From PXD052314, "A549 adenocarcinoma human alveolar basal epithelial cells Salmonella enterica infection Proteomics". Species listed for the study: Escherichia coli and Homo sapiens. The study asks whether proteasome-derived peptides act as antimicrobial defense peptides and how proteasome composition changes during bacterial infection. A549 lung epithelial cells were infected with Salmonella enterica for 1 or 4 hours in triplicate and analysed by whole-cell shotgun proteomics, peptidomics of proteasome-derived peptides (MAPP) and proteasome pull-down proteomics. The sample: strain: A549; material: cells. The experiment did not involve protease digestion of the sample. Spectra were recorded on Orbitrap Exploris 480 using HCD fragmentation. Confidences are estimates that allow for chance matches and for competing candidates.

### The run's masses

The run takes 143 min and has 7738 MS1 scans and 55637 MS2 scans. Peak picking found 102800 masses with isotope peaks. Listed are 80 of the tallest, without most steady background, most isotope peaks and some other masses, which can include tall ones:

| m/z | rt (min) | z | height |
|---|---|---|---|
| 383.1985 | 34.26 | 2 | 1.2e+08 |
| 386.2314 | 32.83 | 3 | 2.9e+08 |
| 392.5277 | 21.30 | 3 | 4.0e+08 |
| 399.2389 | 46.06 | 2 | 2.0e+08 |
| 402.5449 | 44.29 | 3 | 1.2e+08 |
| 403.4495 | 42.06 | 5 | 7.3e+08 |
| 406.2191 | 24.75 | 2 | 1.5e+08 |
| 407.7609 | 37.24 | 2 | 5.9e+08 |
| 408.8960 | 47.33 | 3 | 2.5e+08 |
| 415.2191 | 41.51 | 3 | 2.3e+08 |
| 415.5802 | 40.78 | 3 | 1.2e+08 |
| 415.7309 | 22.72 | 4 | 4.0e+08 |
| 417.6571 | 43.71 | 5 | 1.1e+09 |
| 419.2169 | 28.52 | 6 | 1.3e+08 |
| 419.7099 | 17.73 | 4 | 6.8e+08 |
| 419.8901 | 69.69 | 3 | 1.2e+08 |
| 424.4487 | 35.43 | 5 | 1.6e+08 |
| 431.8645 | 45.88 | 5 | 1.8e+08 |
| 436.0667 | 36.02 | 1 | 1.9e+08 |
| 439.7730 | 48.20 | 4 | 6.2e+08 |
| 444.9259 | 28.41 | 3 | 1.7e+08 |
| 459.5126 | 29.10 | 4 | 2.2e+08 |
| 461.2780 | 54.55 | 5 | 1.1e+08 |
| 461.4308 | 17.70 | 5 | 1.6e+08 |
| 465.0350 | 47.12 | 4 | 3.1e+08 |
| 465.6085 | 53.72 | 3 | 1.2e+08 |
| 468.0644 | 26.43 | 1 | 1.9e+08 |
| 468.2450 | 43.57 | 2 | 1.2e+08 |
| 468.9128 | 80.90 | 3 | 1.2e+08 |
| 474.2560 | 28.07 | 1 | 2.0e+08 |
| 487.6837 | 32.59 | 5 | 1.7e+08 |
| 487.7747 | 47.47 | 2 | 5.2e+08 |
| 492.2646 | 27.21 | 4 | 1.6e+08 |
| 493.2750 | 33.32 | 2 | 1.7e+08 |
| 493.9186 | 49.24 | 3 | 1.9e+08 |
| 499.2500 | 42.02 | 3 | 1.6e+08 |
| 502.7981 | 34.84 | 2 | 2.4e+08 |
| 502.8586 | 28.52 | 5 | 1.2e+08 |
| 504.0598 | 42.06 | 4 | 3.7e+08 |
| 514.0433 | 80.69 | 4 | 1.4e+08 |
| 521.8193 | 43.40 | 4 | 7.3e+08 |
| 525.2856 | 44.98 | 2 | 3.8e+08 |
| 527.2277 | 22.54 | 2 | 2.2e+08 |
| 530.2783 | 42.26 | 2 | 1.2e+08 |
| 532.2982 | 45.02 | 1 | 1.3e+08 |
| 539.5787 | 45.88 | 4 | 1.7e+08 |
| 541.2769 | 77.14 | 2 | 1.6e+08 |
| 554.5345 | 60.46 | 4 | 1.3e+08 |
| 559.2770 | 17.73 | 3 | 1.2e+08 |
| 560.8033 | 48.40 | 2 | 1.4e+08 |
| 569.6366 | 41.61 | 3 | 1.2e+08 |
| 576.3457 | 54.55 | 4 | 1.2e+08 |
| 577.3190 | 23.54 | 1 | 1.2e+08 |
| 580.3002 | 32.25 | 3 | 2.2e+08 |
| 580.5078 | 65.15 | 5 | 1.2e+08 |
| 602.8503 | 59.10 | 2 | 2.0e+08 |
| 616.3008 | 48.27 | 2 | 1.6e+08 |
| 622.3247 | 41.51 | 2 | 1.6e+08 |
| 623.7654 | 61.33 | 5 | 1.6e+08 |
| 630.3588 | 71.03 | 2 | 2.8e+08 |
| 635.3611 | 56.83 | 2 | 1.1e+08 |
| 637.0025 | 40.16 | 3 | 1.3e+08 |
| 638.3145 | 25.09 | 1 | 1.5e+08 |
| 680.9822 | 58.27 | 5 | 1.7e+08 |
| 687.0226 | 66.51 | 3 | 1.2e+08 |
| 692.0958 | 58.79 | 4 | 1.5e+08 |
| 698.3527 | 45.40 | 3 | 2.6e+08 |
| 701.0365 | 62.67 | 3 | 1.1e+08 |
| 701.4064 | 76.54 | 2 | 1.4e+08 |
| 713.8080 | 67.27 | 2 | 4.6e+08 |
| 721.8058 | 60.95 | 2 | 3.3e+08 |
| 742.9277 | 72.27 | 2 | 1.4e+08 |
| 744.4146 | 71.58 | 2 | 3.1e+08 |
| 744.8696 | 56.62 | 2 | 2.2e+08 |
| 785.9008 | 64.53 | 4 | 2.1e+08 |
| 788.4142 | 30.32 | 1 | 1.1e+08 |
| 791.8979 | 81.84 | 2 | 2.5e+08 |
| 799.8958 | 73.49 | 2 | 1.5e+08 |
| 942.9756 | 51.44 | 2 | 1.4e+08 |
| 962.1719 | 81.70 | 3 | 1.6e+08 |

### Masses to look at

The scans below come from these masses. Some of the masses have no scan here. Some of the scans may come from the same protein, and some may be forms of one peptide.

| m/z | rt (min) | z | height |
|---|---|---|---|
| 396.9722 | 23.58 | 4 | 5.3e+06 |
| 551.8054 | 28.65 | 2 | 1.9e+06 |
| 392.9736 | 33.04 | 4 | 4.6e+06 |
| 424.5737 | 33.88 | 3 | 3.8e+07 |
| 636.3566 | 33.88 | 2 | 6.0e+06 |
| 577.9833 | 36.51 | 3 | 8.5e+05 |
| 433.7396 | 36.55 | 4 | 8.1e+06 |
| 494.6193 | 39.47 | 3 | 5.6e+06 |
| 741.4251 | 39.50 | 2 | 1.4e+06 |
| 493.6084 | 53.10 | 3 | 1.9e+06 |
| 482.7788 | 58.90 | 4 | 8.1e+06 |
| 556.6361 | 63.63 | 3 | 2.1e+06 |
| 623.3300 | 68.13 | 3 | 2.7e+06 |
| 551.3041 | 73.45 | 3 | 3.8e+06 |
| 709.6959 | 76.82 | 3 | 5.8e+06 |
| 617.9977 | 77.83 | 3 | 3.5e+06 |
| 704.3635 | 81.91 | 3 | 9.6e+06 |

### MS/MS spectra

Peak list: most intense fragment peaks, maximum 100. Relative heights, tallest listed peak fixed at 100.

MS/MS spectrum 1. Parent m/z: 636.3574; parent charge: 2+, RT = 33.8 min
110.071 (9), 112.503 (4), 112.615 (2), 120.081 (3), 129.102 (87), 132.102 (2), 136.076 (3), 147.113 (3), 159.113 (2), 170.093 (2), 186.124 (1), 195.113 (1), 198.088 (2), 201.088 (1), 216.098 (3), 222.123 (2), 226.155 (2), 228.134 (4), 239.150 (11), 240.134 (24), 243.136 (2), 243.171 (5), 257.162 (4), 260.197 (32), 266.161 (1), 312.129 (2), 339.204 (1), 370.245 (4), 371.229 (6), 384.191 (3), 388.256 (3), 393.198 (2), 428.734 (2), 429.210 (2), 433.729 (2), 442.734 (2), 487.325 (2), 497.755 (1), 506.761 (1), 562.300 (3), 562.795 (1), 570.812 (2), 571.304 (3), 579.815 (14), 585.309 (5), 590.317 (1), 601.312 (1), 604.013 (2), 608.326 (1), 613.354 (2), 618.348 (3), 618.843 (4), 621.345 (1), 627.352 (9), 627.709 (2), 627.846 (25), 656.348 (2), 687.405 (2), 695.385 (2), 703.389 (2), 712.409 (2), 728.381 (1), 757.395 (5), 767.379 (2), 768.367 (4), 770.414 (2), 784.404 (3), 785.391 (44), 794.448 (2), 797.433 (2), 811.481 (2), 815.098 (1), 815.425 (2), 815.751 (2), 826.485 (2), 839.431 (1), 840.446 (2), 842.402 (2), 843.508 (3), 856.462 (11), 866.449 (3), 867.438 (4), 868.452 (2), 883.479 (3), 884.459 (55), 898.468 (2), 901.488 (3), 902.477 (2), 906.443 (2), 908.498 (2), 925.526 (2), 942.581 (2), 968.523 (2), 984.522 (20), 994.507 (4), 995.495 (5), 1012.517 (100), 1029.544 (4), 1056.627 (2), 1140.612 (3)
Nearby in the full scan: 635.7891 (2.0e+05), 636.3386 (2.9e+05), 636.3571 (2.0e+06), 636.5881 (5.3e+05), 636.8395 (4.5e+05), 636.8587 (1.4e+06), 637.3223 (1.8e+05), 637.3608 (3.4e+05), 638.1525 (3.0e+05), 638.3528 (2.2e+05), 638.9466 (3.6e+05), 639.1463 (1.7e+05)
Marked peaks:
ion	m/z
y_1	132.102
y_2	260.197
y_3	388.256
y_4	487.325
y_6	687.405
y_7	843.508
y_8	942.581
b_3	216.098
b_5	429.210
b_6	585.309
b_7	656.348
b_8	785.391
b_8²⁺	393.198
b_9	884.459
b_9²⁺	442.734
b_10	1012.517
b_10²⁺	506.761
b_11	1140.612
b_11²⁺	570.812
y_2-NH3	243.171
y_3-H2O	370.245
y_3-NH3	371.229
y_7-NH3	826.485
b_3-H2O	198.088
b_4-H2O	312.129
b_8-H2O	767.379
b_8-NH3	768.367
b_8-H2O²⁺	384.191
b_9-H2O	866.449
b_9-NH3	867.438
b_9-H2O²⁺	433.729
b_10-H2O	994.507
b_10-NH3	995.495
b_10-H2O²⁺	497.755
b_11-NH3²⁺	562.300
a_8	757.395
a_9	856.462
a_10	984.522
parent-H2O²⁺	627.352
parent-NH3²⁺	627.846
internal AE	201.088
internal VQ	228.134
internal QK	257.162
Putative peptide: GGTNVRAEVQKL
Probability correct: 99%
Protein: Eukaryotic initiation factor 4A-I (EIF4A1, P60842)

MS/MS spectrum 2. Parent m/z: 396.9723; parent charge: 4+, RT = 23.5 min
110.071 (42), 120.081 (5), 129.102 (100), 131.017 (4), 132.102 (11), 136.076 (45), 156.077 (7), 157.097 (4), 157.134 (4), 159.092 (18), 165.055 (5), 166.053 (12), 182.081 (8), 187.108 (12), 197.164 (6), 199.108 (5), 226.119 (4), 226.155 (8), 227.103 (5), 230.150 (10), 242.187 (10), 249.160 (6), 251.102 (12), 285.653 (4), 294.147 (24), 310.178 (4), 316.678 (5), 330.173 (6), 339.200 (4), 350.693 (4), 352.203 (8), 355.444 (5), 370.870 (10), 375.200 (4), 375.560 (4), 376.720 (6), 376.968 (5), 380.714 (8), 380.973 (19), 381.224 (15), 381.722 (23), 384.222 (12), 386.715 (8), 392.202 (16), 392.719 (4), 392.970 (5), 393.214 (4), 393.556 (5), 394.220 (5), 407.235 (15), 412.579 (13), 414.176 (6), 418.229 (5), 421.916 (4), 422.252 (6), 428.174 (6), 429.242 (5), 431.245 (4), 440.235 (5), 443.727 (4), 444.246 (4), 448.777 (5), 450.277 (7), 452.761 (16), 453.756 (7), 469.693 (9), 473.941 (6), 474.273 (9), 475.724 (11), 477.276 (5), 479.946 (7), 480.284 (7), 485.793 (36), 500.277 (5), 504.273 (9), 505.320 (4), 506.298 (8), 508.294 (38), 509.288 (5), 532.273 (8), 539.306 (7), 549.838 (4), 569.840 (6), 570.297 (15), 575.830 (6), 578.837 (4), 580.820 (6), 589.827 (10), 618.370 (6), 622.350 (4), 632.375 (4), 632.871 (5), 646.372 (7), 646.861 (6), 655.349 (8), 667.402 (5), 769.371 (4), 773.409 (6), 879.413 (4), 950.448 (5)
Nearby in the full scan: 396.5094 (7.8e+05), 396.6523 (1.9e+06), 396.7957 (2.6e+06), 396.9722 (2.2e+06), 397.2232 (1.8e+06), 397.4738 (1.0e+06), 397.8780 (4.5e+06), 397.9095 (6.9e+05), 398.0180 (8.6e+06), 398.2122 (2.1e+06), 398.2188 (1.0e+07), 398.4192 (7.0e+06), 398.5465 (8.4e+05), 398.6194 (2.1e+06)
Marked peaks:
ion	m/z
y_1	166.053
y_2	294.147
y_3	407.235
y_4	570.297
y_4²⁺	285.653
b_5²⁺	352.203
b_7²⁺	444.246
b_8²⁺	508.294
b_8³⁺	339.200
b_9²⁺	589.827
b_9³⁺	393.556
b_10²⁺	646.372
b_10³⁺	431.245
b_11³⁺	473.941
y_2-CH4SO	230.150
y_4-CH4SO	506.298
b_6-NH3	773.409
b_6-H2O²⁺	386.715
b_9-H2O²⁺	580.820
parent-CH4SO⁴⁺	380.973
parent-NH3⁴⁺	392.719
imm Y	136.076
parent-CH4SO⁴⁺ iso1	381.224
parent-NH3⁴⁺ iso1	392.970
b_11³⁺ iso1	474.273
Putative peptide: NRRYLSPKYIKM[Oxidation]
Probability correct: 99%
Protein: Eukaryotic initiation factor 4A-I (EIF4A1, P60842)

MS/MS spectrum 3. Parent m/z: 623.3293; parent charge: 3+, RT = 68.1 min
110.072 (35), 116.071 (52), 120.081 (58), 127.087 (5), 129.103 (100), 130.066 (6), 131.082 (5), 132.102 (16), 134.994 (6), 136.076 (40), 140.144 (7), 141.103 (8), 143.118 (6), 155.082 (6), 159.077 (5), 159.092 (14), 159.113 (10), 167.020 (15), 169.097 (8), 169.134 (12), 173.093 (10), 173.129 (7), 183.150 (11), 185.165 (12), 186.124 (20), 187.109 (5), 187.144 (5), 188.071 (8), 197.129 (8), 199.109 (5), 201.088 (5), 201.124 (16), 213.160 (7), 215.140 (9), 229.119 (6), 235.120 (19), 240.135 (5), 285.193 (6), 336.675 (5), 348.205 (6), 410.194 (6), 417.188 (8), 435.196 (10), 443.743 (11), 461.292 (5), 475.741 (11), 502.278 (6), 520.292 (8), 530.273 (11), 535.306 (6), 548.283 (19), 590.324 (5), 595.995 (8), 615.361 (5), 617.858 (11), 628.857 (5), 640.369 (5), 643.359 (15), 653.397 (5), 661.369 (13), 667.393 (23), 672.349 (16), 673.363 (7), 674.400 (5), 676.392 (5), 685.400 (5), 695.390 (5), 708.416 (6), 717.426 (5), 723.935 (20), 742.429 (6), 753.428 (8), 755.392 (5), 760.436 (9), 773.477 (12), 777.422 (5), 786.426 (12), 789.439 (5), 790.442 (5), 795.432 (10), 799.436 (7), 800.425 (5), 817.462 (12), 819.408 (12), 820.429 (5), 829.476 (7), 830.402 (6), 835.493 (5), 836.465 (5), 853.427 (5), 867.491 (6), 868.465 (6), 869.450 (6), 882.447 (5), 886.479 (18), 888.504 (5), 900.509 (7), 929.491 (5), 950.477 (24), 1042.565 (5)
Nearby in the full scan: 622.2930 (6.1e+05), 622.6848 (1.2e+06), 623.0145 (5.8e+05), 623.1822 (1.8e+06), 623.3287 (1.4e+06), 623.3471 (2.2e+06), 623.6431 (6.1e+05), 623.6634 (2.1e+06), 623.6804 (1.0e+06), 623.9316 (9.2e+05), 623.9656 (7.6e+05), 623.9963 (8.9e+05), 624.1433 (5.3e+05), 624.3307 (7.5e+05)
Marked peaks:
ion	m/z
y_1	132.102
y_7	853.427
y_8	950.477
y_8²⁺	475.741
b_2	201.088
b_4	435.196
b_5	548.283
b_6	661.369
b_7	760.436
b_8	817.462
b_15²⁺	795.432
y_2-CH4SO	215.140
y_8-CH4SO	886.479
y_8-CH4SO²⁺	443.743
y_14-NH3²⁺	777.422
b_4-H2O	417.188
b_5-H2O	530.273
b_6-H2O	643.359
b_7-H2O	742.429
b_15-H2O²⁺	786.426
a_2	173.093
a_5	520.292
internal PHI	348.205
internal PHII	461.292
internal PGRVFD	672.349
imm H	110.072
imm F	120.081
Putative peptide: EAPHIIVGTPGRVFDM[Oxidation]L
Probability correct: 99%
Protein: Eukaryotic initiation factor 4A-I (EIF4A1, P60842)

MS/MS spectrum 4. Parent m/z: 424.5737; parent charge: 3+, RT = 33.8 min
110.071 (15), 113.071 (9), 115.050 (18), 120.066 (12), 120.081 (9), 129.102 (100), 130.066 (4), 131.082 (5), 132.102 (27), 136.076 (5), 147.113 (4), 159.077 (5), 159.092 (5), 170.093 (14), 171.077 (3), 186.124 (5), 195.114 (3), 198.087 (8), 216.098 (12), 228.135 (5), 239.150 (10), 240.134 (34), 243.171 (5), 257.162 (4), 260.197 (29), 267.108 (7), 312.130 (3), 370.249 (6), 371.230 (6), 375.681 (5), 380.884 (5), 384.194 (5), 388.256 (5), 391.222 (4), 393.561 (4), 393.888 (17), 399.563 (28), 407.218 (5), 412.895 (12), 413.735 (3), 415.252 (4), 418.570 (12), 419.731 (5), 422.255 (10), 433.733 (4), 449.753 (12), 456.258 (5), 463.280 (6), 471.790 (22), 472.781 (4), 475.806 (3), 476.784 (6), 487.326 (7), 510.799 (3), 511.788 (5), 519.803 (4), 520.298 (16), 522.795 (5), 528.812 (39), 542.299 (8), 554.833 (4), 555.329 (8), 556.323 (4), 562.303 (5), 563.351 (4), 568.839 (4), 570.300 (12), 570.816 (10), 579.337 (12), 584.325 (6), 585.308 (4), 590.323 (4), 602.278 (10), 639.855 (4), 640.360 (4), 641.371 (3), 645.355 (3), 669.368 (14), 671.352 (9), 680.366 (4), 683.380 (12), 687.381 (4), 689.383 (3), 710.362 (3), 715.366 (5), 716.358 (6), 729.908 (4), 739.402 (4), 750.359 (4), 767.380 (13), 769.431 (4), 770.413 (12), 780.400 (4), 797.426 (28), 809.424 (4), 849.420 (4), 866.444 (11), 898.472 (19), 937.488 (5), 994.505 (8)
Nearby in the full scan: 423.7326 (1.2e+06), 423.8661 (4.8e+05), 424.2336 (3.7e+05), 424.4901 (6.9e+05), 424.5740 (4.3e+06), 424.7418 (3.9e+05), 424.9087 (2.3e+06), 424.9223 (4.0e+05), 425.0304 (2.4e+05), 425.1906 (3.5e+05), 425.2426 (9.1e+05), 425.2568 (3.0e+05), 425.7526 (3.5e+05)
Same neutral mass as scan 1, in a different charge state and at about the same time. Shared peaks include that scan's b_3, b_6, b_11²⁺, y_1, y_2, y_3 and y_4.
Marked peaks:
ion	m/z
y_1	132.102
y_2	260.197
y_3	388.256
y_4	487.326
y_7²⁺	422.255
y_8²⁺	471.790
y_9²⁺	528.812
y_10²⁺	579.337
b_2	115.050
b_3	216.098
b_6	585.308
b_11²⁺	570.816
y_2-NH3	243.171
y_3-NH3	371.230
y_8-NH3²⁺	463.280
y_9-H2O²⁺	519.803
y_9-NH3²⁺	520.298
b_3-H2O	198.087
b_4-H2O	312.130
b_8-H2O	767.380
b_8-H2O²⁺	384.194
b_9-H2O	866.444
b_10-H2O	994.505
parent-H2O³⁺	418.570
internal VRAE	456.258
Putative peptide: GGTNVRAEVQKL
Probability correct: 99%
Protein: Eukaryotic initiation factor 4A-I (EIF4A1, P60842)

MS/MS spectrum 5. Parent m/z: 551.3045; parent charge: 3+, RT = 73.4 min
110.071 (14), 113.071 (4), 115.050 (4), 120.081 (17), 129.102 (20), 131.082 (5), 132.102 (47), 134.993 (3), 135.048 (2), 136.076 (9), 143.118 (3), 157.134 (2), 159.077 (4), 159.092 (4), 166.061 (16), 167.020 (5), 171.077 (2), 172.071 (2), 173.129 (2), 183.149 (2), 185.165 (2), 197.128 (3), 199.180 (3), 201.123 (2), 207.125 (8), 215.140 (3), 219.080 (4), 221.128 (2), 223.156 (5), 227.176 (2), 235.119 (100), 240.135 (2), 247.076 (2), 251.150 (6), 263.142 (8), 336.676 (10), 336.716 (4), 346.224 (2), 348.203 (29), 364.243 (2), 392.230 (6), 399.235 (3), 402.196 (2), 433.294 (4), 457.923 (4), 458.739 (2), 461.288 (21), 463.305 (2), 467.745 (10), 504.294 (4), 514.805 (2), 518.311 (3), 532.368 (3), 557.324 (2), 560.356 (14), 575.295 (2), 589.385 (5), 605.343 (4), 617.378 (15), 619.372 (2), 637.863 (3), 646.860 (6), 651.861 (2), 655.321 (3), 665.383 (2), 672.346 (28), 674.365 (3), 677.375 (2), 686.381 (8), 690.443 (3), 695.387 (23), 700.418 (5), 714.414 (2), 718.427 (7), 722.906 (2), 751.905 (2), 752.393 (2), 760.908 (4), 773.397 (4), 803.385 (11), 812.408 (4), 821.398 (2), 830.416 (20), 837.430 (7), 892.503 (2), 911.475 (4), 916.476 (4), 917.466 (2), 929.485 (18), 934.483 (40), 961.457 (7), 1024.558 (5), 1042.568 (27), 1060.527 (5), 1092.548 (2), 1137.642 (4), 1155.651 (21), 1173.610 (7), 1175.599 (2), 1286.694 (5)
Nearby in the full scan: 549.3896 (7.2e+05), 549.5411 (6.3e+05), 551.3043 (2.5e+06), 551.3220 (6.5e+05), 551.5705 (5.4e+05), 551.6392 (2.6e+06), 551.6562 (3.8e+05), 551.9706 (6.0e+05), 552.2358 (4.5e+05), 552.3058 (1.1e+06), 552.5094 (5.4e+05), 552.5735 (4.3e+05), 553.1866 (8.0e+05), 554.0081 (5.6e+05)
Marked peaks:
ion	m/z
y_1	132.102
y_2	263.142
y_7	837.430
y_8	934.483
y_8²⁺	467.745
y_10	1092.548
b_2	235.119
b_3	348.203
b_4	461.288
b_5	560.356
b_6	617.378
b_7	718.427
b_10²⁺	514.805
b_13²⁺	695.387
b_14²⁺	760.908
y_8-H2O	916.476
y_8-H2O²⁺	458.739
y_11-H2O	1173.610
y_12-H2O	1286.694
b_7-H2O	700.418
b_8-H2O²⁺	399.235
b_13-H2O²⁺	686.381
b_14-H2O²⁺	751.905
b_14-NH3²⁺	752.393
a_2	207.125
a_4	433.294
a_6	589.385
internal GT-CO	131.082
internal GT	159.077
internal II-CO	199.180
internal DM-CO	219.080
internal HI-CO	223.156
internal II	227.176
internal DM	247.076
internal HI	251.150
internal HIIV	463.305
internal PGRVF	557.324
internal PGRVFD	672.346
imm H	110.071
imm F	120.081
Putative peptide: PHIIVGTPGRVFDML
Probability correct: 99%
Protein: Eukaryotic initiation factor 4A-I (EIF4A1, P60842)

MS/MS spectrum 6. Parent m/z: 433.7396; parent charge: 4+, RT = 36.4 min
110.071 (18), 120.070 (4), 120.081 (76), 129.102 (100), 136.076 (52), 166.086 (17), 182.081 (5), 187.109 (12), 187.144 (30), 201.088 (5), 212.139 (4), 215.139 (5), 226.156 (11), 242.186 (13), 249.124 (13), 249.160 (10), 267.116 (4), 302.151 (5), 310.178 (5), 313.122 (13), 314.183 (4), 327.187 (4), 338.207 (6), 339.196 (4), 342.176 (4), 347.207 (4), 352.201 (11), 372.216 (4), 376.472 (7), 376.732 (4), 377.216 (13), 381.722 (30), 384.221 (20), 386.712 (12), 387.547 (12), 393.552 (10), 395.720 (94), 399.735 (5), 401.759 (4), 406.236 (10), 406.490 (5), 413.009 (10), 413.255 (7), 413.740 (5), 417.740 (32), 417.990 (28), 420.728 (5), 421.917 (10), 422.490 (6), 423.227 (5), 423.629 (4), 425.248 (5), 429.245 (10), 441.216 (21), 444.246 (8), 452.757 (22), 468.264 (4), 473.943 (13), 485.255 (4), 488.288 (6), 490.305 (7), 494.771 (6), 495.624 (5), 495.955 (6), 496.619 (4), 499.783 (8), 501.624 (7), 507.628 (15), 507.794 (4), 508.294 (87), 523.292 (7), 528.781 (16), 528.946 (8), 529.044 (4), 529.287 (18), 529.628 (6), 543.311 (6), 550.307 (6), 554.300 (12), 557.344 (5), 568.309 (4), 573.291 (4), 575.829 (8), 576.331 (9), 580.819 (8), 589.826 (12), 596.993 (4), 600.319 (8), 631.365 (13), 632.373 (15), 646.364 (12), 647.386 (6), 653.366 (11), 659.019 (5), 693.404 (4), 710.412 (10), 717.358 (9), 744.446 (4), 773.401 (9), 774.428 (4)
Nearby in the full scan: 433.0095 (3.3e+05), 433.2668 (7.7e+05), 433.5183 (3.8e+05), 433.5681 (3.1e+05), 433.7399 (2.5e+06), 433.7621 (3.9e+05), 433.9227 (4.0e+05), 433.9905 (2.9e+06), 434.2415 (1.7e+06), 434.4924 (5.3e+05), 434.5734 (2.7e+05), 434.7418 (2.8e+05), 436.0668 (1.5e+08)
Against scan 2, the neutral mass is about 147.07 Da heavier. Shared peaks include scan 2's b_5²⁺, b_7²⁺, b_8²⁺, b_8³⁺, b_9²⁺, b_9³⁺, b_10²⁺ and b_11³⁺. Shifted by that mass: scan 2's y_1 to 313.122 (y_2 here), y_2 to 441.216 (y_3 here), y_3 to 554.300 (y_4 here), y_4 to 717.358 (y_5 here).
Marked peaks:
ion	m/z
y_1	166.086
y_2	313.122
y_3	441.216
y_4	554.300
y_5	717.358
y_6²⁺	423.227
b_5²⁺	352.201
b_6²⁺	395.720
b_7²⁺	444.246
b_8²⁺	508.294
b_8³⁺	339.196
b_9²⁺	589.826
b_9³⁺	393.552
b_10²⁺	646.364
b_11²⁺	710.412
b_11³⁺	473.943
y_2-CH4SO	249.124
y_3-CH4SO	377.216
y_5-CH4SO	653.366
b_4-NH3	573.291
b_6-NH3	773.401
b_6-H2O²⁺	386.712
b_8-NH3²⁺	499.783
b_9-H2O²⁺	580.819
parent-CH4SO⁴⁺	417.740
internal PK	226.156
internal IK	242.186
imm F	120.081
imm Y	136.076
parent-CH4SO⁴⁺ iso1	417.990
Putative peptide: NRRYLSPKYIKM[Oxidation]F
Probability correct: 99%
Protein: Eukaryotic initiation factor 4A-I (EIF4A1, P60842)

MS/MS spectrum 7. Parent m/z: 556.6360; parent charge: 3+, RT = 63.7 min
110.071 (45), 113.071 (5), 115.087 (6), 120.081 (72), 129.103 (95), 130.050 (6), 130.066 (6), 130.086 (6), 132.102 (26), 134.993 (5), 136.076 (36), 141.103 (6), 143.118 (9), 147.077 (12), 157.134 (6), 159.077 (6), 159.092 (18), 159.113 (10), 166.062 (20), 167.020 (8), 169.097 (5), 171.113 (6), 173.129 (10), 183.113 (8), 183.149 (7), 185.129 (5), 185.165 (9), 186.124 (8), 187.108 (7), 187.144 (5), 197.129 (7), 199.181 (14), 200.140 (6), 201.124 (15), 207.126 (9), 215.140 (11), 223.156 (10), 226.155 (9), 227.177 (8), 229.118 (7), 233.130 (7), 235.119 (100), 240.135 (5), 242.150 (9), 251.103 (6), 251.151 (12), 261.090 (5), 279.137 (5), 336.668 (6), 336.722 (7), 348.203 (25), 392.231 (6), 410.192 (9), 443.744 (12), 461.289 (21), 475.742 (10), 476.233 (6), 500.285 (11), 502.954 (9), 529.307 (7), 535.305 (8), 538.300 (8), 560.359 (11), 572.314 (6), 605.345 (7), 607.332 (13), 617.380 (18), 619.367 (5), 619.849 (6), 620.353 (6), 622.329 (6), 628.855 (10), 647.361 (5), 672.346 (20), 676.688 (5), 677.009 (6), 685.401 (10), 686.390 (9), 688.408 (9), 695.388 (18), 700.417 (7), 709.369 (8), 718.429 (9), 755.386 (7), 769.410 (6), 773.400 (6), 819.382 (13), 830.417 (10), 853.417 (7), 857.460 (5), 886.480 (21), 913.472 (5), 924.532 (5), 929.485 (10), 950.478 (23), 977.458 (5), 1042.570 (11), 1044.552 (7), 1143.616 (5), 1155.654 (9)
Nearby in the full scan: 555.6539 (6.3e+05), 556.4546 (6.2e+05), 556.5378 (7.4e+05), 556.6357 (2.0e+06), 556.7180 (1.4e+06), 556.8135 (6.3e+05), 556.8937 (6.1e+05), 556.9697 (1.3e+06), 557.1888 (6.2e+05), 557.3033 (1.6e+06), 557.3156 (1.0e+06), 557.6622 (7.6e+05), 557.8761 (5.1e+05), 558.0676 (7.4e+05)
Against scan 5, the neutral mass is about 15.99 Da heavier. The peaks in common include that scan's b_2, b_3, b_4, b_5, b_6, b_7, b_13²⁺ and y_1. Shifted by that mass, divided by the ion's charge: scan 5's y_2 to 279.137, y_7 to 853.417, y_8 to 950.478, y_8²⁺ to 475.742.
Marked peaks:
ion	m/z
y_1	132.102
y_2	279.137
y_7	853.417
y_8	950.478
y_8²⁺	475.742
b_2	235.119
b_3	348.203
b_4	461.289
b_5	560.359
b_6	617.380
b_7	718.429
b_13²⁺	695.388
y_2-CH4SO	215.140
y_8-CH4SO	886.480
y_8-CH4SO²⁺	443.744
y_10-CH4SO	1044.552
y_11-CH4SO	1143.616
b_7-H2O	700.417
b_13-H2O²⁺	686.390
a_2	207.126
parent-CH4SO³⁺	535.305
internal PGRVFD	672.346
imm H	110.071
imm F	120.081
Putative peptide: PHIIVGTPGRVFDM[Oxidation]L
Probability correct: 99%
Protein: Eukaryotic initiation factor 4A-I (EIF4A1, P60842)

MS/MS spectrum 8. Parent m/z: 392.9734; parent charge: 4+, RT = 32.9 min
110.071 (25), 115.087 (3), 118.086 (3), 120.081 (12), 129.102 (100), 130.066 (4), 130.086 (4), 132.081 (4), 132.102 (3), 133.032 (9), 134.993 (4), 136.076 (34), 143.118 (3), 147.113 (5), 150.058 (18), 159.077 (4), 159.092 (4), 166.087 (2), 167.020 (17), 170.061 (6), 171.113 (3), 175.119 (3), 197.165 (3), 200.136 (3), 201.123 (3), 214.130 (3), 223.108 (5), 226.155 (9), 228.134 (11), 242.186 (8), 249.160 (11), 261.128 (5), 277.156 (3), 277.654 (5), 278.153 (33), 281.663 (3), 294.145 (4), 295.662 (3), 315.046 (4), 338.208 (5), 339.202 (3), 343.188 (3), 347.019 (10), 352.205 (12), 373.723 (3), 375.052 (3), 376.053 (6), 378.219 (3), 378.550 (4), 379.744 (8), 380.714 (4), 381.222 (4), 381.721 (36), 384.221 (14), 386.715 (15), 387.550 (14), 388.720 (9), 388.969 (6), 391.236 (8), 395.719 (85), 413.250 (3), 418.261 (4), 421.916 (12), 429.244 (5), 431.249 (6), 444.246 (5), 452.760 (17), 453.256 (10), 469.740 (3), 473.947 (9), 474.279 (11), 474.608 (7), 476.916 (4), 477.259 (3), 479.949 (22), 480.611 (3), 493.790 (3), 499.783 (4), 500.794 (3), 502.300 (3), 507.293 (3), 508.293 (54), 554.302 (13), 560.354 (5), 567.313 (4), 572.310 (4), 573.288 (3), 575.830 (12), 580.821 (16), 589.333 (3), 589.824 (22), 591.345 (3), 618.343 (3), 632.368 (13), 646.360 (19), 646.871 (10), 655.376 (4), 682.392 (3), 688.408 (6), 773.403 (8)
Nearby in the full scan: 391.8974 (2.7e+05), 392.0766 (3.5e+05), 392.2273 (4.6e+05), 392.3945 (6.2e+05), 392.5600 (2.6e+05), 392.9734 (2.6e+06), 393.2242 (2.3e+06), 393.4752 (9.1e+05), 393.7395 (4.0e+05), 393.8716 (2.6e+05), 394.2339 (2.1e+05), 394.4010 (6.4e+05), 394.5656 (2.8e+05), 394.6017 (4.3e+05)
Against scan 2, this peptide measures about 16.00 Da lighter. Shared peaks include that scan's b_5²⁺, b_7²⁺, b_8²⁺, b_8³⁺, b_9²⁺, b_10²⁺, b_10³⁺ and b_11³⁺. Shifted by that mass, divided by the ion's charge: scan 2's y_1 to 150.058, y_2 to 278.153, y_3 to 391.236, y_4 to 554.302, y_4²⁺ to 277.654.
Marked peaks:
ion	m/z
y_1	150.058
y_2	278.153
y_3	391.236
y_4	554.302
y_4²⁺	277.654
y_5	682.392
y_5³⁺	228.134
b_3²⁺	214.130
b_4²⁺	295.662
b_5²⁺	352.205
b_6²⁺	395.719
b_7²⁺	444.246
b_8²⁺	508.293
b_8³⁺	339.202
b_9²⁺	589.824
b_10²⁺	646.360
b_10³⁺	431.249
b_11³⁺	473.947
y_2-NH3	261.128
b_4-H2O	572.310
b_4-NH3	573.288
b_6-NH3	773.403
b_6-H2O²⁺	386.715
b_8-NH3²⁺	499.783
b_9-H2O²⁺	580.821
parent-NH3⁴⁺	388.720
internal LS	201.123
internal PK	226.155
internal IK	242.186
internal YL-CO	249.160
internal YL	277.156
internal PKYI	502.300
imm Y	136.076
parent-NH3⁴⁺ iso1	388.969
b_11³⁺ iso1	474.279
Putative peptide: NRRYLSPKYIKM
Probability correct: 99%
Protein: Eukaryotic initiation factor 4A-I (EIF4A1, P60842)

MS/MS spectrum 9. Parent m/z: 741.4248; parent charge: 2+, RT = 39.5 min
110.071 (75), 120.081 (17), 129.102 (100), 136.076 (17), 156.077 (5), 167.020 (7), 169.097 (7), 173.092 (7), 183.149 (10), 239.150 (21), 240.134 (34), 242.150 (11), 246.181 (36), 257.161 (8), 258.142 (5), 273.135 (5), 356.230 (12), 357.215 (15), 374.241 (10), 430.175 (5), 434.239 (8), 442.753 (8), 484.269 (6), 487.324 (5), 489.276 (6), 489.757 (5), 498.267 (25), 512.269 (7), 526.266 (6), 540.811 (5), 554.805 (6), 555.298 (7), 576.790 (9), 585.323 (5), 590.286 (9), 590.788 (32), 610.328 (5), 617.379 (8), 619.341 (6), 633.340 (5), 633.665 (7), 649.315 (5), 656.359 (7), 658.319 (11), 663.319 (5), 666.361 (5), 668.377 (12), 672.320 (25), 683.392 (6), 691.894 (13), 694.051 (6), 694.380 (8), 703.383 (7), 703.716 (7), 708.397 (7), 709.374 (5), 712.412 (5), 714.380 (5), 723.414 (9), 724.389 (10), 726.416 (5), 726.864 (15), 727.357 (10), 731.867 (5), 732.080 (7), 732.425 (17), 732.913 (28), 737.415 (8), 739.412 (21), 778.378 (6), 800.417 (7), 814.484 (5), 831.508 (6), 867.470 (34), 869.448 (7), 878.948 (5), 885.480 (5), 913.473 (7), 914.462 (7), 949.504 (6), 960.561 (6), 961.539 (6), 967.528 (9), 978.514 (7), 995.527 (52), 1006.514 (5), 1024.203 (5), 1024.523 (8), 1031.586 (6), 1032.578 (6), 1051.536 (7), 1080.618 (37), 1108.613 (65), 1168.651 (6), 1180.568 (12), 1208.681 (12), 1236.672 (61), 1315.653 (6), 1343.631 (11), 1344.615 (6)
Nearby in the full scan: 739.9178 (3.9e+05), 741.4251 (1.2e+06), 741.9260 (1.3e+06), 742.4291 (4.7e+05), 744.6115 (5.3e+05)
Marked peaks:
ion	m/z
y_2	246.181
y_3	374.241
y_4	487.324
y_7	814.484
b_2	169.097
b_6	668.377
b_7	739.412
b_8	867.470
b_8²⁺	434.239
b_9	995.527
b_9²⁺	498.267
b_10	1108.613
b_10²⁺	554.805
b_11	1236.672
y_3-H2O	356.230
y_3-NH3	357.215
y_6-NH3	726.416
b_9-NH3²⁺	489.757
b_11-NH3²⁺	610.328
a_3	242.150
a_9	967.528
a_10	1080.618
a_11	1208.681
parent-H2O²⁺	732.425
parent-NH3²⁺	732.913
Putative peptide: APTRELAQQIQKV
Probability correct: 99%
Protein: Eukaryotic initiation factor 4A-I (EIF4A1, P60842) (or a close relative)

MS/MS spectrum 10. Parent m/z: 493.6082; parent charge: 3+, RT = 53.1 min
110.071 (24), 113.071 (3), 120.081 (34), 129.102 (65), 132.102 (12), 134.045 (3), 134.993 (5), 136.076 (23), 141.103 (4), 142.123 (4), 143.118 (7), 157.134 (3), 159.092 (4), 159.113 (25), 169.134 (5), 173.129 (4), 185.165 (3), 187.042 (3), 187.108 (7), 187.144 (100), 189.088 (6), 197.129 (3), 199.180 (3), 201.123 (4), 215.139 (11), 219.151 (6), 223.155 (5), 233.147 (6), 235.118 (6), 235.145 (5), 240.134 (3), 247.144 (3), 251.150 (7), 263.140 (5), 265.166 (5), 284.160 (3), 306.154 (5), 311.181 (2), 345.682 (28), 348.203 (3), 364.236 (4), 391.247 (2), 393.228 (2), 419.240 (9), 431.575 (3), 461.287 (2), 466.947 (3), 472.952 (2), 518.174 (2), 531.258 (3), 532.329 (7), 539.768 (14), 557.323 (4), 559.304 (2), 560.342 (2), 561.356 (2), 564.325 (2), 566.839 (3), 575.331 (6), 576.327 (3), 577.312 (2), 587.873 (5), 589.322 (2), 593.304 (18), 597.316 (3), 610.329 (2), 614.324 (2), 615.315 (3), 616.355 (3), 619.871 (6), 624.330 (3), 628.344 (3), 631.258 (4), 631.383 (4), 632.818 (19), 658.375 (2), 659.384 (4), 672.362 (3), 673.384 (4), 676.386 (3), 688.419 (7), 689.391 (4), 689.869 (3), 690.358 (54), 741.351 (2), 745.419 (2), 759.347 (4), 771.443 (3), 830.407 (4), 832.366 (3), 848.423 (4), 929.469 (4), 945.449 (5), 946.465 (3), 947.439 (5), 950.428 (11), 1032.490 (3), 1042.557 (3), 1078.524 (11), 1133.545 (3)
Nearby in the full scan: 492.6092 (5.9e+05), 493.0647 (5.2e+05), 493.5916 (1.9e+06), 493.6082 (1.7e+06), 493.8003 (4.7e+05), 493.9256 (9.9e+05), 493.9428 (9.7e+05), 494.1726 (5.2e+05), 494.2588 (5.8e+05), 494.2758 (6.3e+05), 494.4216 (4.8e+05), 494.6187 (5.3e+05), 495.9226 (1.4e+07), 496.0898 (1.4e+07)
Marked peaks:
ion	m/z
y_1	134.045
y_5	593.304
y_6	690.358
y_6²⁺	345.682
y_8	848.423
b_3	306.154
b_4	419.240
b_5	532.329
b_6	631.383
b_7	688.419
b_13²⁺	673.384
y_8-H2O	830.407
y_9-H2O	929.469
y_10-H2O	1042.557
b_8-H2O	771.443
a_2	141.103
a_4	391.247
internal PGR	311.181
internal PHI	348.203
internal HII	364.236
internal PHII	461.287
internal PGRVF	557.323
imm H	110.071
imm F	120.081
Putative peptide: APHIIVGTPGRVFD
Probability correct: 99%
Protein: Eukaryotic initiation factor 4A-I (EIF4A1, P60842)

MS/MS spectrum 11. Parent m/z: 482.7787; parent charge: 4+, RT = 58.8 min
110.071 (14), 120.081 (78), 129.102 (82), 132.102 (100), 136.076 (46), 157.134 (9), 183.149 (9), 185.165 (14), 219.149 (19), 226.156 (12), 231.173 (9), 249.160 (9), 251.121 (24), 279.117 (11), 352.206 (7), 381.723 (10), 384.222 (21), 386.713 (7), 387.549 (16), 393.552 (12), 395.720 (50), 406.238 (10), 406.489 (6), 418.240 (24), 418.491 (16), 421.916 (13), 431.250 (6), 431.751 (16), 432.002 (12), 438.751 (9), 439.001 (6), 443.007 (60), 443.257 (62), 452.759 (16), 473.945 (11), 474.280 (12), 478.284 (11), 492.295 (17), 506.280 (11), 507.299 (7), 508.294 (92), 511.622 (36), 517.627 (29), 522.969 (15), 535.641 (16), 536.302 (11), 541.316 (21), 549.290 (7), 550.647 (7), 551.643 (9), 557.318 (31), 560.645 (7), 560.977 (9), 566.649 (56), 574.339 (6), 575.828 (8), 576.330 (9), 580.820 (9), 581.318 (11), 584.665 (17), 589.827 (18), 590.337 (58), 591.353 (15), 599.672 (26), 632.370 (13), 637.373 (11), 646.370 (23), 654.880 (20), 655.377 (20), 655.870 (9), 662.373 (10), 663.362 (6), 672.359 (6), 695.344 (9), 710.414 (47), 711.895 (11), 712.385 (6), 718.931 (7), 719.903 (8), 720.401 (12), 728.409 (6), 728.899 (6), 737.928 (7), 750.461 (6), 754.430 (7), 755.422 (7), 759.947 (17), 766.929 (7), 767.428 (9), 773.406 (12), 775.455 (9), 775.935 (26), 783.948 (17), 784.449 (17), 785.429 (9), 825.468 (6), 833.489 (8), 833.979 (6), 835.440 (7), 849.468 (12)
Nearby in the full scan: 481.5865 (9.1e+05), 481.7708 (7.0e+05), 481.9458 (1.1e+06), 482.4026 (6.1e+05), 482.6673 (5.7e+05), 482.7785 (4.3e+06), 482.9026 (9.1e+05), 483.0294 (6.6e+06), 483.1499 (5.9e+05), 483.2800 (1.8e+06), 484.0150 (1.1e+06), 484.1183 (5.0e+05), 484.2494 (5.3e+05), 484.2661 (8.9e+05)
Relative to scan 8, the neutral mass is about 359.22 Da heavier. Recurring here: that scan's b_5²⁺, b_6²⁺, b_8²⁺, b_9²⁺, b_10²⁺, b_10³⁺ and b_11³⁺. Shifted by that mass: scan 8's y_2 to 637.373 (y_5 here), y_3 to 750.461 (y_6 here).
Marked peaks:
ion	m/z
y_1	132.102
y_2	231.173
y_5	637.373
y_6	750.461
b_5²⁺	352.206
b_6²⁺	395.720
b_8²⁺	508.294
b_9²⁺	589.827
b_9³⁺	393.552
b_10²⁺	646.370
b_10³⁺	431.250
b_11²⁺	710.414
b_11³⁺	473.945
b_12²⁺	775.935
b_12³⁺	517.627
b_13²⁺	849.468
b_13³⁺	566.649
b_14³⁺	599.672
b_6-NH3	773.406
b_6-H2O²⁺	386.713
b_9-H2O²⁺	580.820
b_9-NH3²⁺	581.318
b_12-H2O²⁺	766.929
b_12-NH3²⁺	767.428
internal PK	226.156
internal MF-CO	251.121
internal MF	279.117
internal KMFV	506.280
imm F	120.081
imm Y	136.076
b_11³⁺ iso1	474.280
Putative peptide: NRRYLSPKYIKMFVL
Probability correct: 99%
Protein: Eukaryotic initiation factor 4A-I (EIF4A1, P60842)

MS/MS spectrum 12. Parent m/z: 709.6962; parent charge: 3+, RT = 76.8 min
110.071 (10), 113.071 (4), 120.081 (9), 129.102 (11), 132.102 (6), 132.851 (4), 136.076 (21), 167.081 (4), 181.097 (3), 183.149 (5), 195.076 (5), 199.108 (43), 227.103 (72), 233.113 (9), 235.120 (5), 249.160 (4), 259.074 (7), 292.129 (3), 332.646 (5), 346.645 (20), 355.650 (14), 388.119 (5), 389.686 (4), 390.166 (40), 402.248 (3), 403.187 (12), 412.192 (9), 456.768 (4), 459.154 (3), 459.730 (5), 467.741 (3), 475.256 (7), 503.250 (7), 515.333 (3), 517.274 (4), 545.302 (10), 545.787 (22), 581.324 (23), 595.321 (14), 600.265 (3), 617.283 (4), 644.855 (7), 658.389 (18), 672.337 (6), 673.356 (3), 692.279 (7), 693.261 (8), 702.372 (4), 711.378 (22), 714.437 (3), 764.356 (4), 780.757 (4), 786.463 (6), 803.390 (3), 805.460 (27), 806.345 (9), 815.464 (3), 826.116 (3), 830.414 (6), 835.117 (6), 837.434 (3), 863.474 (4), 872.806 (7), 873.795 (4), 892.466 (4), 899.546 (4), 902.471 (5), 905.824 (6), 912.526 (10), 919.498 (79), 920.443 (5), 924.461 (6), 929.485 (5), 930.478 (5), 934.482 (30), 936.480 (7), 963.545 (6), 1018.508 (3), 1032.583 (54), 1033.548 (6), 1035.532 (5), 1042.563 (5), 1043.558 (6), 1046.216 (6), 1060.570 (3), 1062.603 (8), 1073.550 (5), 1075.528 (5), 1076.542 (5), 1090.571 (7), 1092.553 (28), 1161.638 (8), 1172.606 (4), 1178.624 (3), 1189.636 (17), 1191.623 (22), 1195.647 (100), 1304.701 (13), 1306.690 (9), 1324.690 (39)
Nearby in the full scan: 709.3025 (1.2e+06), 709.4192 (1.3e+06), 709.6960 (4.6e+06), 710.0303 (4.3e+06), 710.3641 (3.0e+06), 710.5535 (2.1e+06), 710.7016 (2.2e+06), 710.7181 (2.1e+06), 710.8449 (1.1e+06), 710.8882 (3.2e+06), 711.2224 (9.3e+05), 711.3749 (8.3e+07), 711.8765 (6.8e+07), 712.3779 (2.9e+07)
Compared with scan 5, this peptide measures about 475.18 Da heavier. Recurring here: scan 5's y_1, y_7, y_8 and y_8²⁺. Moved by the same mass: scan 5's b_5 to 1035.532 (b_9 here), b_6 to 1092.553 (b_10 here).
Marked peaks:
ion	m/z
y_1	132.102
y_7	837.434
y_8	934.482
y_8²⁺	467.741
y_11	1191.623
y_12	1304.701
b_6²⁺	355.650
b_7²⁺	412.192
b_9	1035.532
b_10	1092.553
b_2-NH3	259.074
b_3-NH3	388.119
b_4-NH3	459.154
b_6-H2O	692.279
b_6-NH3	693.261
b_6-H2O²⁺	346.645
b_7-NH3	806.345
b_7-H2O²⁺	403.187
b_8-H2O²⁺	459.730
b_9-NH3	1018.508
b_10-NH3	1075.528
b_17-NH3²⁺	924.461
imm H	110.071
imm F	120.081
Putative peptide: QM[Oxidation]EAPHIIVGTPGRVFDML
Probability correct: 90%
Protein: Eukaryotic initiation factor 4A-I (EIF4A1, P60842)

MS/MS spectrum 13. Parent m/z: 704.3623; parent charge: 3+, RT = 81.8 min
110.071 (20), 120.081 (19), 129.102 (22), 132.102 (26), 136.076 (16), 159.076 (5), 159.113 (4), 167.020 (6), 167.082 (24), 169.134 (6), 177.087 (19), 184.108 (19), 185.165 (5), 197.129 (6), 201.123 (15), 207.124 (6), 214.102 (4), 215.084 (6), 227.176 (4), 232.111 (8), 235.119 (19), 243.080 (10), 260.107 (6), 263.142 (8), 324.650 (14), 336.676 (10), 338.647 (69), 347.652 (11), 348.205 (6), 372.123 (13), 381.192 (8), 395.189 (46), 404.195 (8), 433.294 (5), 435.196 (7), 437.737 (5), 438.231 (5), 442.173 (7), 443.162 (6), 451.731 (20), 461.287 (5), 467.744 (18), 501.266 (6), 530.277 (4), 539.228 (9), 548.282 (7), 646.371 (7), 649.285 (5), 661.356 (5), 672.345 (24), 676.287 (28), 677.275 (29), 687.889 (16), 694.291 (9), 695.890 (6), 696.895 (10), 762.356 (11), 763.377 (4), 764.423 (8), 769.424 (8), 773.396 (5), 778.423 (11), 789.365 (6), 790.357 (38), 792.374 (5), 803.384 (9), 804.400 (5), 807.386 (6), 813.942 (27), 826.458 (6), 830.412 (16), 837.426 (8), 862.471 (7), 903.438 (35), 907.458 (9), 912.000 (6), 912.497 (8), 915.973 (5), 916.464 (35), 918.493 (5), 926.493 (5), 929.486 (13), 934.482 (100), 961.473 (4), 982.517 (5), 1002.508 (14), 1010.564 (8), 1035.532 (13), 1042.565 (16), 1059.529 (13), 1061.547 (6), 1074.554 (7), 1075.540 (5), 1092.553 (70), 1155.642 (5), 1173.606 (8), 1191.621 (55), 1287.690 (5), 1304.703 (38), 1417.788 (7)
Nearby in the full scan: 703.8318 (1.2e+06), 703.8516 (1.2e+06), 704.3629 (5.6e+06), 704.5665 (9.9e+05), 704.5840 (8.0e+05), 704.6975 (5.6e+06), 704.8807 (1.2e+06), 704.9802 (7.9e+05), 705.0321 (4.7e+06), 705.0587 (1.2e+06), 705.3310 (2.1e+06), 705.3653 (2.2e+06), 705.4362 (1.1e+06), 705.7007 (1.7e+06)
Relative to scan 12, this peptide measures about 16.00 Da lighter. Recurring here: scan 12's y_1, y_7, y_8, y_8²⁺, y_11 and y_12. Moved by the same mass, divided by the ion's charge: that scan's b_6²⁺ to 347.652, b_7²⁺ to 404.195.
Marked peaks:
ion	m/z
y_1	132.102
y_2	263.142
y_7	837.426
y_8	934.482
y_8²⁺	467.744
y_9	1035.532
y_10	1092.553
y_11	1191.621
y_12	1304.703
y_13	1417.788
y_15²⁺	826.458
y_17²⁺	926.493
b_2	260.107
b_6	694.291
b_6²⁺	347.652
b_7	807.386
b_7²⁺	404.195
y_6-NH3	763.377
y_8-H2O	916.464
y_11-H2O	1173.606
y_12-NH3	1287.690
b_2-NH3	243.080
b_3-NH3	372.123
b_4-H2O	442.173
b_4-NH3	443.162
b_5-H2O	539.228
b_6-H2O	676.287
b_6-NH3	677.275
b_6-H2O²⁺	338.647
b_7-H2O	789.365
b_7-NH3	790.357
b_7-H2O²⁺	395.189
b_8-NH3	903.438
b_8-H2O²⁺	451.731
b_9-NH3	1002.508
b_9-H2O²⁺	501.266
b_10-NH3	1059.529
b_17-H2O²⁺	915.973
a_2	232.111
internal GT	159.076
internal PH-CO	207.124
internal II	227.176
internal PH	235.119
internal PHI	348.205
internal EAPH	435.196
internal PHII	461.287
internal PGRVFD	672.345
imm H	110.071
imm F	120.081
Putative peptide: QMEAPHIIVGTPGRVFDML
Probability correct: 99%
Protein: Eukaryotic initiation factor 4A-I (EIF4A1, P60842)

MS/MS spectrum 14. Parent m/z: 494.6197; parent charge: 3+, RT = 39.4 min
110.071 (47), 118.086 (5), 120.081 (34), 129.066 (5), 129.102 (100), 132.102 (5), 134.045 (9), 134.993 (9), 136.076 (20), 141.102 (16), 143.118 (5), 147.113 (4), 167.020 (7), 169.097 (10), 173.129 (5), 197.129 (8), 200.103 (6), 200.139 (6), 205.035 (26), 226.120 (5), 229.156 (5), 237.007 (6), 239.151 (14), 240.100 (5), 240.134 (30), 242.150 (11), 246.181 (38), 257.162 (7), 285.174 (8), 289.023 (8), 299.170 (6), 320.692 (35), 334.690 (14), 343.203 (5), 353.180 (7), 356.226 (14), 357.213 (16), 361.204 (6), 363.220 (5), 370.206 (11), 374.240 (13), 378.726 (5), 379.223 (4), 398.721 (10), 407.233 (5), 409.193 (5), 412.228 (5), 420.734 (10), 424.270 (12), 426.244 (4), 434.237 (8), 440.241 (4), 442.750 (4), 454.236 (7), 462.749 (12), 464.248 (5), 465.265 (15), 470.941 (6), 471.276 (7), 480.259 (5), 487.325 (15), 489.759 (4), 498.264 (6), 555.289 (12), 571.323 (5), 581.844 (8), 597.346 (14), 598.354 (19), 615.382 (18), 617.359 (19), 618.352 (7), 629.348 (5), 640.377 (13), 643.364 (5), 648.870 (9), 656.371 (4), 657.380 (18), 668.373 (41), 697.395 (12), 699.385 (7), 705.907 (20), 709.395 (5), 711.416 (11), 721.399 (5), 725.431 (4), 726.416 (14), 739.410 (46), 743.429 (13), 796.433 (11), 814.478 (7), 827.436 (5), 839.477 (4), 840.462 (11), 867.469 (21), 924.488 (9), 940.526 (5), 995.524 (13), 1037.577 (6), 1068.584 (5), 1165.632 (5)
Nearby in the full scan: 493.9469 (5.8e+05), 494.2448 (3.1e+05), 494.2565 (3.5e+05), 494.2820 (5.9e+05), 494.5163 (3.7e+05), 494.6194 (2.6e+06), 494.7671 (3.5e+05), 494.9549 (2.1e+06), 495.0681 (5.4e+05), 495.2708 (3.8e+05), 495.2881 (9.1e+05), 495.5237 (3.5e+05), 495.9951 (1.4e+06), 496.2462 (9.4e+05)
The same neutral mass as scan 9, in a different charge state and at about the same time. Recurring here: that scan's b_8, b_8²⁺, b_9, b_9²⁺, y_2, y_3, y_4 and y_7.
Marked peaks:
ion	m/z
y_1	118.086
y_2	246.181
y_3	374.240
y_4	487.325
y_5	615.382
y_7	814.478
y_11²⁺	657.380
y_12²⁺	705.907
y_12³⁺	470.941
b_2	169.097
b_4	426.244
b_5	555.289
b_6	668.373
b_6²⁺	334.690
b_7	739.410
b_7²⁺	370.206
b_8	867.469
b_8²⁺	434.237
b_9	995.524
b_9²⁺	498.264
y_2-NH3	229.156
y_3-NH3	357.213
y_5-NH3	598.354
y_6-NH3	726.416
y_11-NH3²⁺	648.870
y_12-NH3²⁺	697.395
b_7-H2O	721.399
b_7-H2O²⁺	361.204
b_9-NH3²⁺	489.759
a_2	141.102
a_3	242.150
a_6	640.377
a_7	711.416
a_8	839.477
y_12³⁺ iso1	471.276
Putative peptide: APTRELAQQIQKV
Probability correct: 99%
Protein: Eukaryotic initiation factor 4A-I (EIF4A1, P60842) (or a close relative)

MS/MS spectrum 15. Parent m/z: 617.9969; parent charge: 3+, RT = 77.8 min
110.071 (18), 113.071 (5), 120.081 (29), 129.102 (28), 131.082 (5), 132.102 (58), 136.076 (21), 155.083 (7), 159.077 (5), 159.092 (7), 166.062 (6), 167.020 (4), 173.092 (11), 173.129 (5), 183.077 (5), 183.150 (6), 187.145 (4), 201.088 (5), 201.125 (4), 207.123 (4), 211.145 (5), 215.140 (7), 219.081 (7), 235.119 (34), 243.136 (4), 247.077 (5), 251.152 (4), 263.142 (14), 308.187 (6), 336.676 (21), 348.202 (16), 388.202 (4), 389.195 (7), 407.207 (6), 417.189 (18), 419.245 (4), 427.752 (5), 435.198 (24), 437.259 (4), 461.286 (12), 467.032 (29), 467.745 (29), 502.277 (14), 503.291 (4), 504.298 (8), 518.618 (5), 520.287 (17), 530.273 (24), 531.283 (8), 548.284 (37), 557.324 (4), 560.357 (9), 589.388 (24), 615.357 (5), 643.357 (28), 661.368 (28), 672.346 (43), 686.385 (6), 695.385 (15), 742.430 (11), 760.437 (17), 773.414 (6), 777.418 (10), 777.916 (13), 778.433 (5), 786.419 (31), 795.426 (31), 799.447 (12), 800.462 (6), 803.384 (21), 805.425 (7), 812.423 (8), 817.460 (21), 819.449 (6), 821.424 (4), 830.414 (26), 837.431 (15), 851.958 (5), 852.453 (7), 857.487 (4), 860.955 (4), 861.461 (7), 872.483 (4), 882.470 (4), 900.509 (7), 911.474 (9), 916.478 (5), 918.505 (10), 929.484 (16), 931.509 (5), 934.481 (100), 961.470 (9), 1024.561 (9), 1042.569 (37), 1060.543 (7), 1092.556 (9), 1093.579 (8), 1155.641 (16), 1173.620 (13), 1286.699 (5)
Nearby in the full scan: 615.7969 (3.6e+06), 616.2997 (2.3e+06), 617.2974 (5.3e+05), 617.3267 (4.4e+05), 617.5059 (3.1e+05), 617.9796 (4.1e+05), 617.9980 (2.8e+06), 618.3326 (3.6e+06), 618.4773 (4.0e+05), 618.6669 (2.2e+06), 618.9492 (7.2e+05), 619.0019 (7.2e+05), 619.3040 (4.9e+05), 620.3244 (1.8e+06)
Compared with scan 3, the neutral mass is about 16.00 Da lighter. Recurring here: scan 3's b_2, b_4, b_5, b_6, b_7, b_8, b_15²⁺ and y_1. Moved by the same mass, divided by the ion's charge: that scan's y_7 to 837.431, y_8 to 934.481, y_8²⁺ to 467.745.
Marked peaks:
ion	m/z
y_1	132.102
y_2	263.142
y_7	837.431
y_8	934.481
y_8²⁺	467.745
y_10	1092.556
b_2	201.088
b_4	435.198
b_5	548.284
b_6	661.368
b_7	760.437
b_8	817.460
b_9	918.505
b_15²⁺	795.426
b_16²⁺	860.955
y_8-H2O	916.478
y_11-H2O	1173.620
y_12-H2O	1286.699
b_2-H2O	183.077
b_4-H2O	417.189
b_5-H2O	530.273
b_6-H2O	643.357
b_7-H2O	742.430
b_8-H2O	799.447
b_15-H2O²⁺	786.419
a_2	173.092
a_4	407.207
a_5	520.287
internal GT-CO	131.082
internal PG	155.083
internal GT	159.077
internal PH-CO	207.123
internal DM-CO	219.081
internal PH	235.119
internal DM	247.077
internal HI	251.152
internal PHI	348.202
internal PHII	461.286
internal PGRVF	557.324
internal PHIIV	560.357
internal PGRVFD	672.346
imm H	110.071
imm F	120.081
b_16²⁺ iso1	861.461
Putative peptide: EAPHIIVGTPGRVFDML
Probability correct: 99%
Protein: Eukaryotic initiation factor 4A-I (EIF4A1, P60842)

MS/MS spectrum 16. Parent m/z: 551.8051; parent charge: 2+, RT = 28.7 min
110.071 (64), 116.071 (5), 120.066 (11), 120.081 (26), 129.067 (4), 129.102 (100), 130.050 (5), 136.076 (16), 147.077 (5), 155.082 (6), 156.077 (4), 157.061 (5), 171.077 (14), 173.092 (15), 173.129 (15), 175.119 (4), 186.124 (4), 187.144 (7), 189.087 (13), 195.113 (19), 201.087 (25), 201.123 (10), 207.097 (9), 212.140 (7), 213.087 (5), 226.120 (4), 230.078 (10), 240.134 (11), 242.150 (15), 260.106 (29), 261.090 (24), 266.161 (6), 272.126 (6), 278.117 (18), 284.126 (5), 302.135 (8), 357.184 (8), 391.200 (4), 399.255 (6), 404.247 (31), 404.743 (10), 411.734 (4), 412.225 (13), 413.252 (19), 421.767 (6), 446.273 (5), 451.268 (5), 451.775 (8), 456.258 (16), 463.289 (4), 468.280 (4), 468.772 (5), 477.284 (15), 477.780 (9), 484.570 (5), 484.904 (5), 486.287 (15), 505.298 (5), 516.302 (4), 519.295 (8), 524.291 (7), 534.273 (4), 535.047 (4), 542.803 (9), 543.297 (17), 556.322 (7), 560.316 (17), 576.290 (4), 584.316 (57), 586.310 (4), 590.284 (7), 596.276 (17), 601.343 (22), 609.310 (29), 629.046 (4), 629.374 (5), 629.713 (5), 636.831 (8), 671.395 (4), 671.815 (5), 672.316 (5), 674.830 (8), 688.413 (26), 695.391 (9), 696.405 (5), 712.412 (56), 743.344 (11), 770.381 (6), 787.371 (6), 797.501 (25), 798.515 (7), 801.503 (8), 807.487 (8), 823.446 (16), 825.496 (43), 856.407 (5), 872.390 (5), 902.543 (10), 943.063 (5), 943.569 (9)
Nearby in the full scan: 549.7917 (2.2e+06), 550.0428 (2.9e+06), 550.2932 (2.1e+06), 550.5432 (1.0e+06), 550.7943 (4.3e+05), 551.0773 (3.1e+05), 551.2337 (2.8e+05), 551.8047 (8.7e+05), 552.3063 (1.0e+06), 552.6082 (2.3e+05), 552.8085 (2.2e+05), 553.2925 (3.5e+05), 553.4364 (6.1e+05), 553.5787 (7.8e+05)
Marked peaks:
ion	m/z
y_2	278.117
y_3	391.200
y_4	519.295
b_3	357.184
b_4	456.258
b_5	584.316
b_6	712.412
b_7	825.496
b_7²⁺	413.252
b_8²⁺	477.284
y_2-H2O	260.106
y_2-NH3	261.090
b_6-NH3	695.391
b_7-H2O	807.487
b_7-H2O²⁺	404.247
b_7-NH3²⁺	404.743
b_8-H2O²⁺	468.280
b_8-NH3²⁺	468.772
a_5	556.322
a_7	797.501
parent-H2O²⁺	542.803
parent-NH3²⁺	543.297
Putative peptide: RAEVQKLQM
Probability correct: 99%
Protein: Eukaryotic initiation factor 4A-I (EIF4A1, P60842)

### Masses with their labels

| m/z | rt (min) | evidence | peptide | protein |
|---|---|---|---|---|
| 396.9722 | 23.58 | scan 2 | NRRYLSPKYIKM[Oxidation] | EIF4A1 |
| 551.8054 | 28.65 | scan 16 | RAEVQKLQM | EIF4A1 |
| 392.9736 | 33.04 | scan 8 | NRRYLSPKYIKM | EIF4A1 |
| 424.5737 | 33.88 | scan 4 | GGTNVRAEVQKL | EIF4A1 |
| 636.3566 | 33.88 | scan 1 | GGTNVRAEVQKL | EIF4A1 |
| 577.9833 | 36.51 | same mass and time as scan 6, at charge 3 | NRRYLSPKYIKM[Oxidation]F | EIF4A1 |
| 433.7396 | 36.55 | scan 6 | NRRYLSPKYIKM[Oxidation]F | EIF4A1 |
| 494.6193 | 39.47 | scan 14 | APTRELAQQIQKV | EIF4A1 (or a close relative) |
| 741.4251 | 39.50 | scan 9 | APTRELAQQIQKV | EIF4A1 (or a close relative) |
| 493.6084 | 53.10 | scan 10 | APHIIVGTPGRVFD | EIF4A1 |
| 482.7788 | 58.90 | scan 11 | NRRYLSPKYIKMFVL | EIF4A1 |
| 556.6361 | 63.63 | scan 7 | PHIIVGTPGRVFDM[Oxidation]L | EIF4A1 |
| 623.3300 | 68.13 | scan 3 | EAPHIIVGTPGRVFDM[Oxidation]L | EIF4A1 |
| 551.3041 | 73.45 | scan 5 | PHIIVGTPGRVFDML | EIF4A1 |
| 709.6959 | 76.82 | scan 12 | QM[Oxidation]EAPHIIVGTPGRVFDML | EIF4A1 |
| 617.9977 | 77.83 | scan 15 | EAPHIIVGTPGRVFDML | EIF4A1 |
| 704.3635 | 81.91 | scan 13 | QMEAPHIIVGTPGRVFDML | EIF4A1 |

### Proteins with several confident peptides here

- Scans 1, 2, 3, 4, 5, 6, 7, 8, 9, 10, 11, 12, 13, 14, 15 and 16: 10 peptides of Eukaryotic initiation factor 4A-I (EIF4A1, P60842). These scans cover residues 107-119 and 136-181 of its 406 residues. 1 of the peptides could also come from a close relative.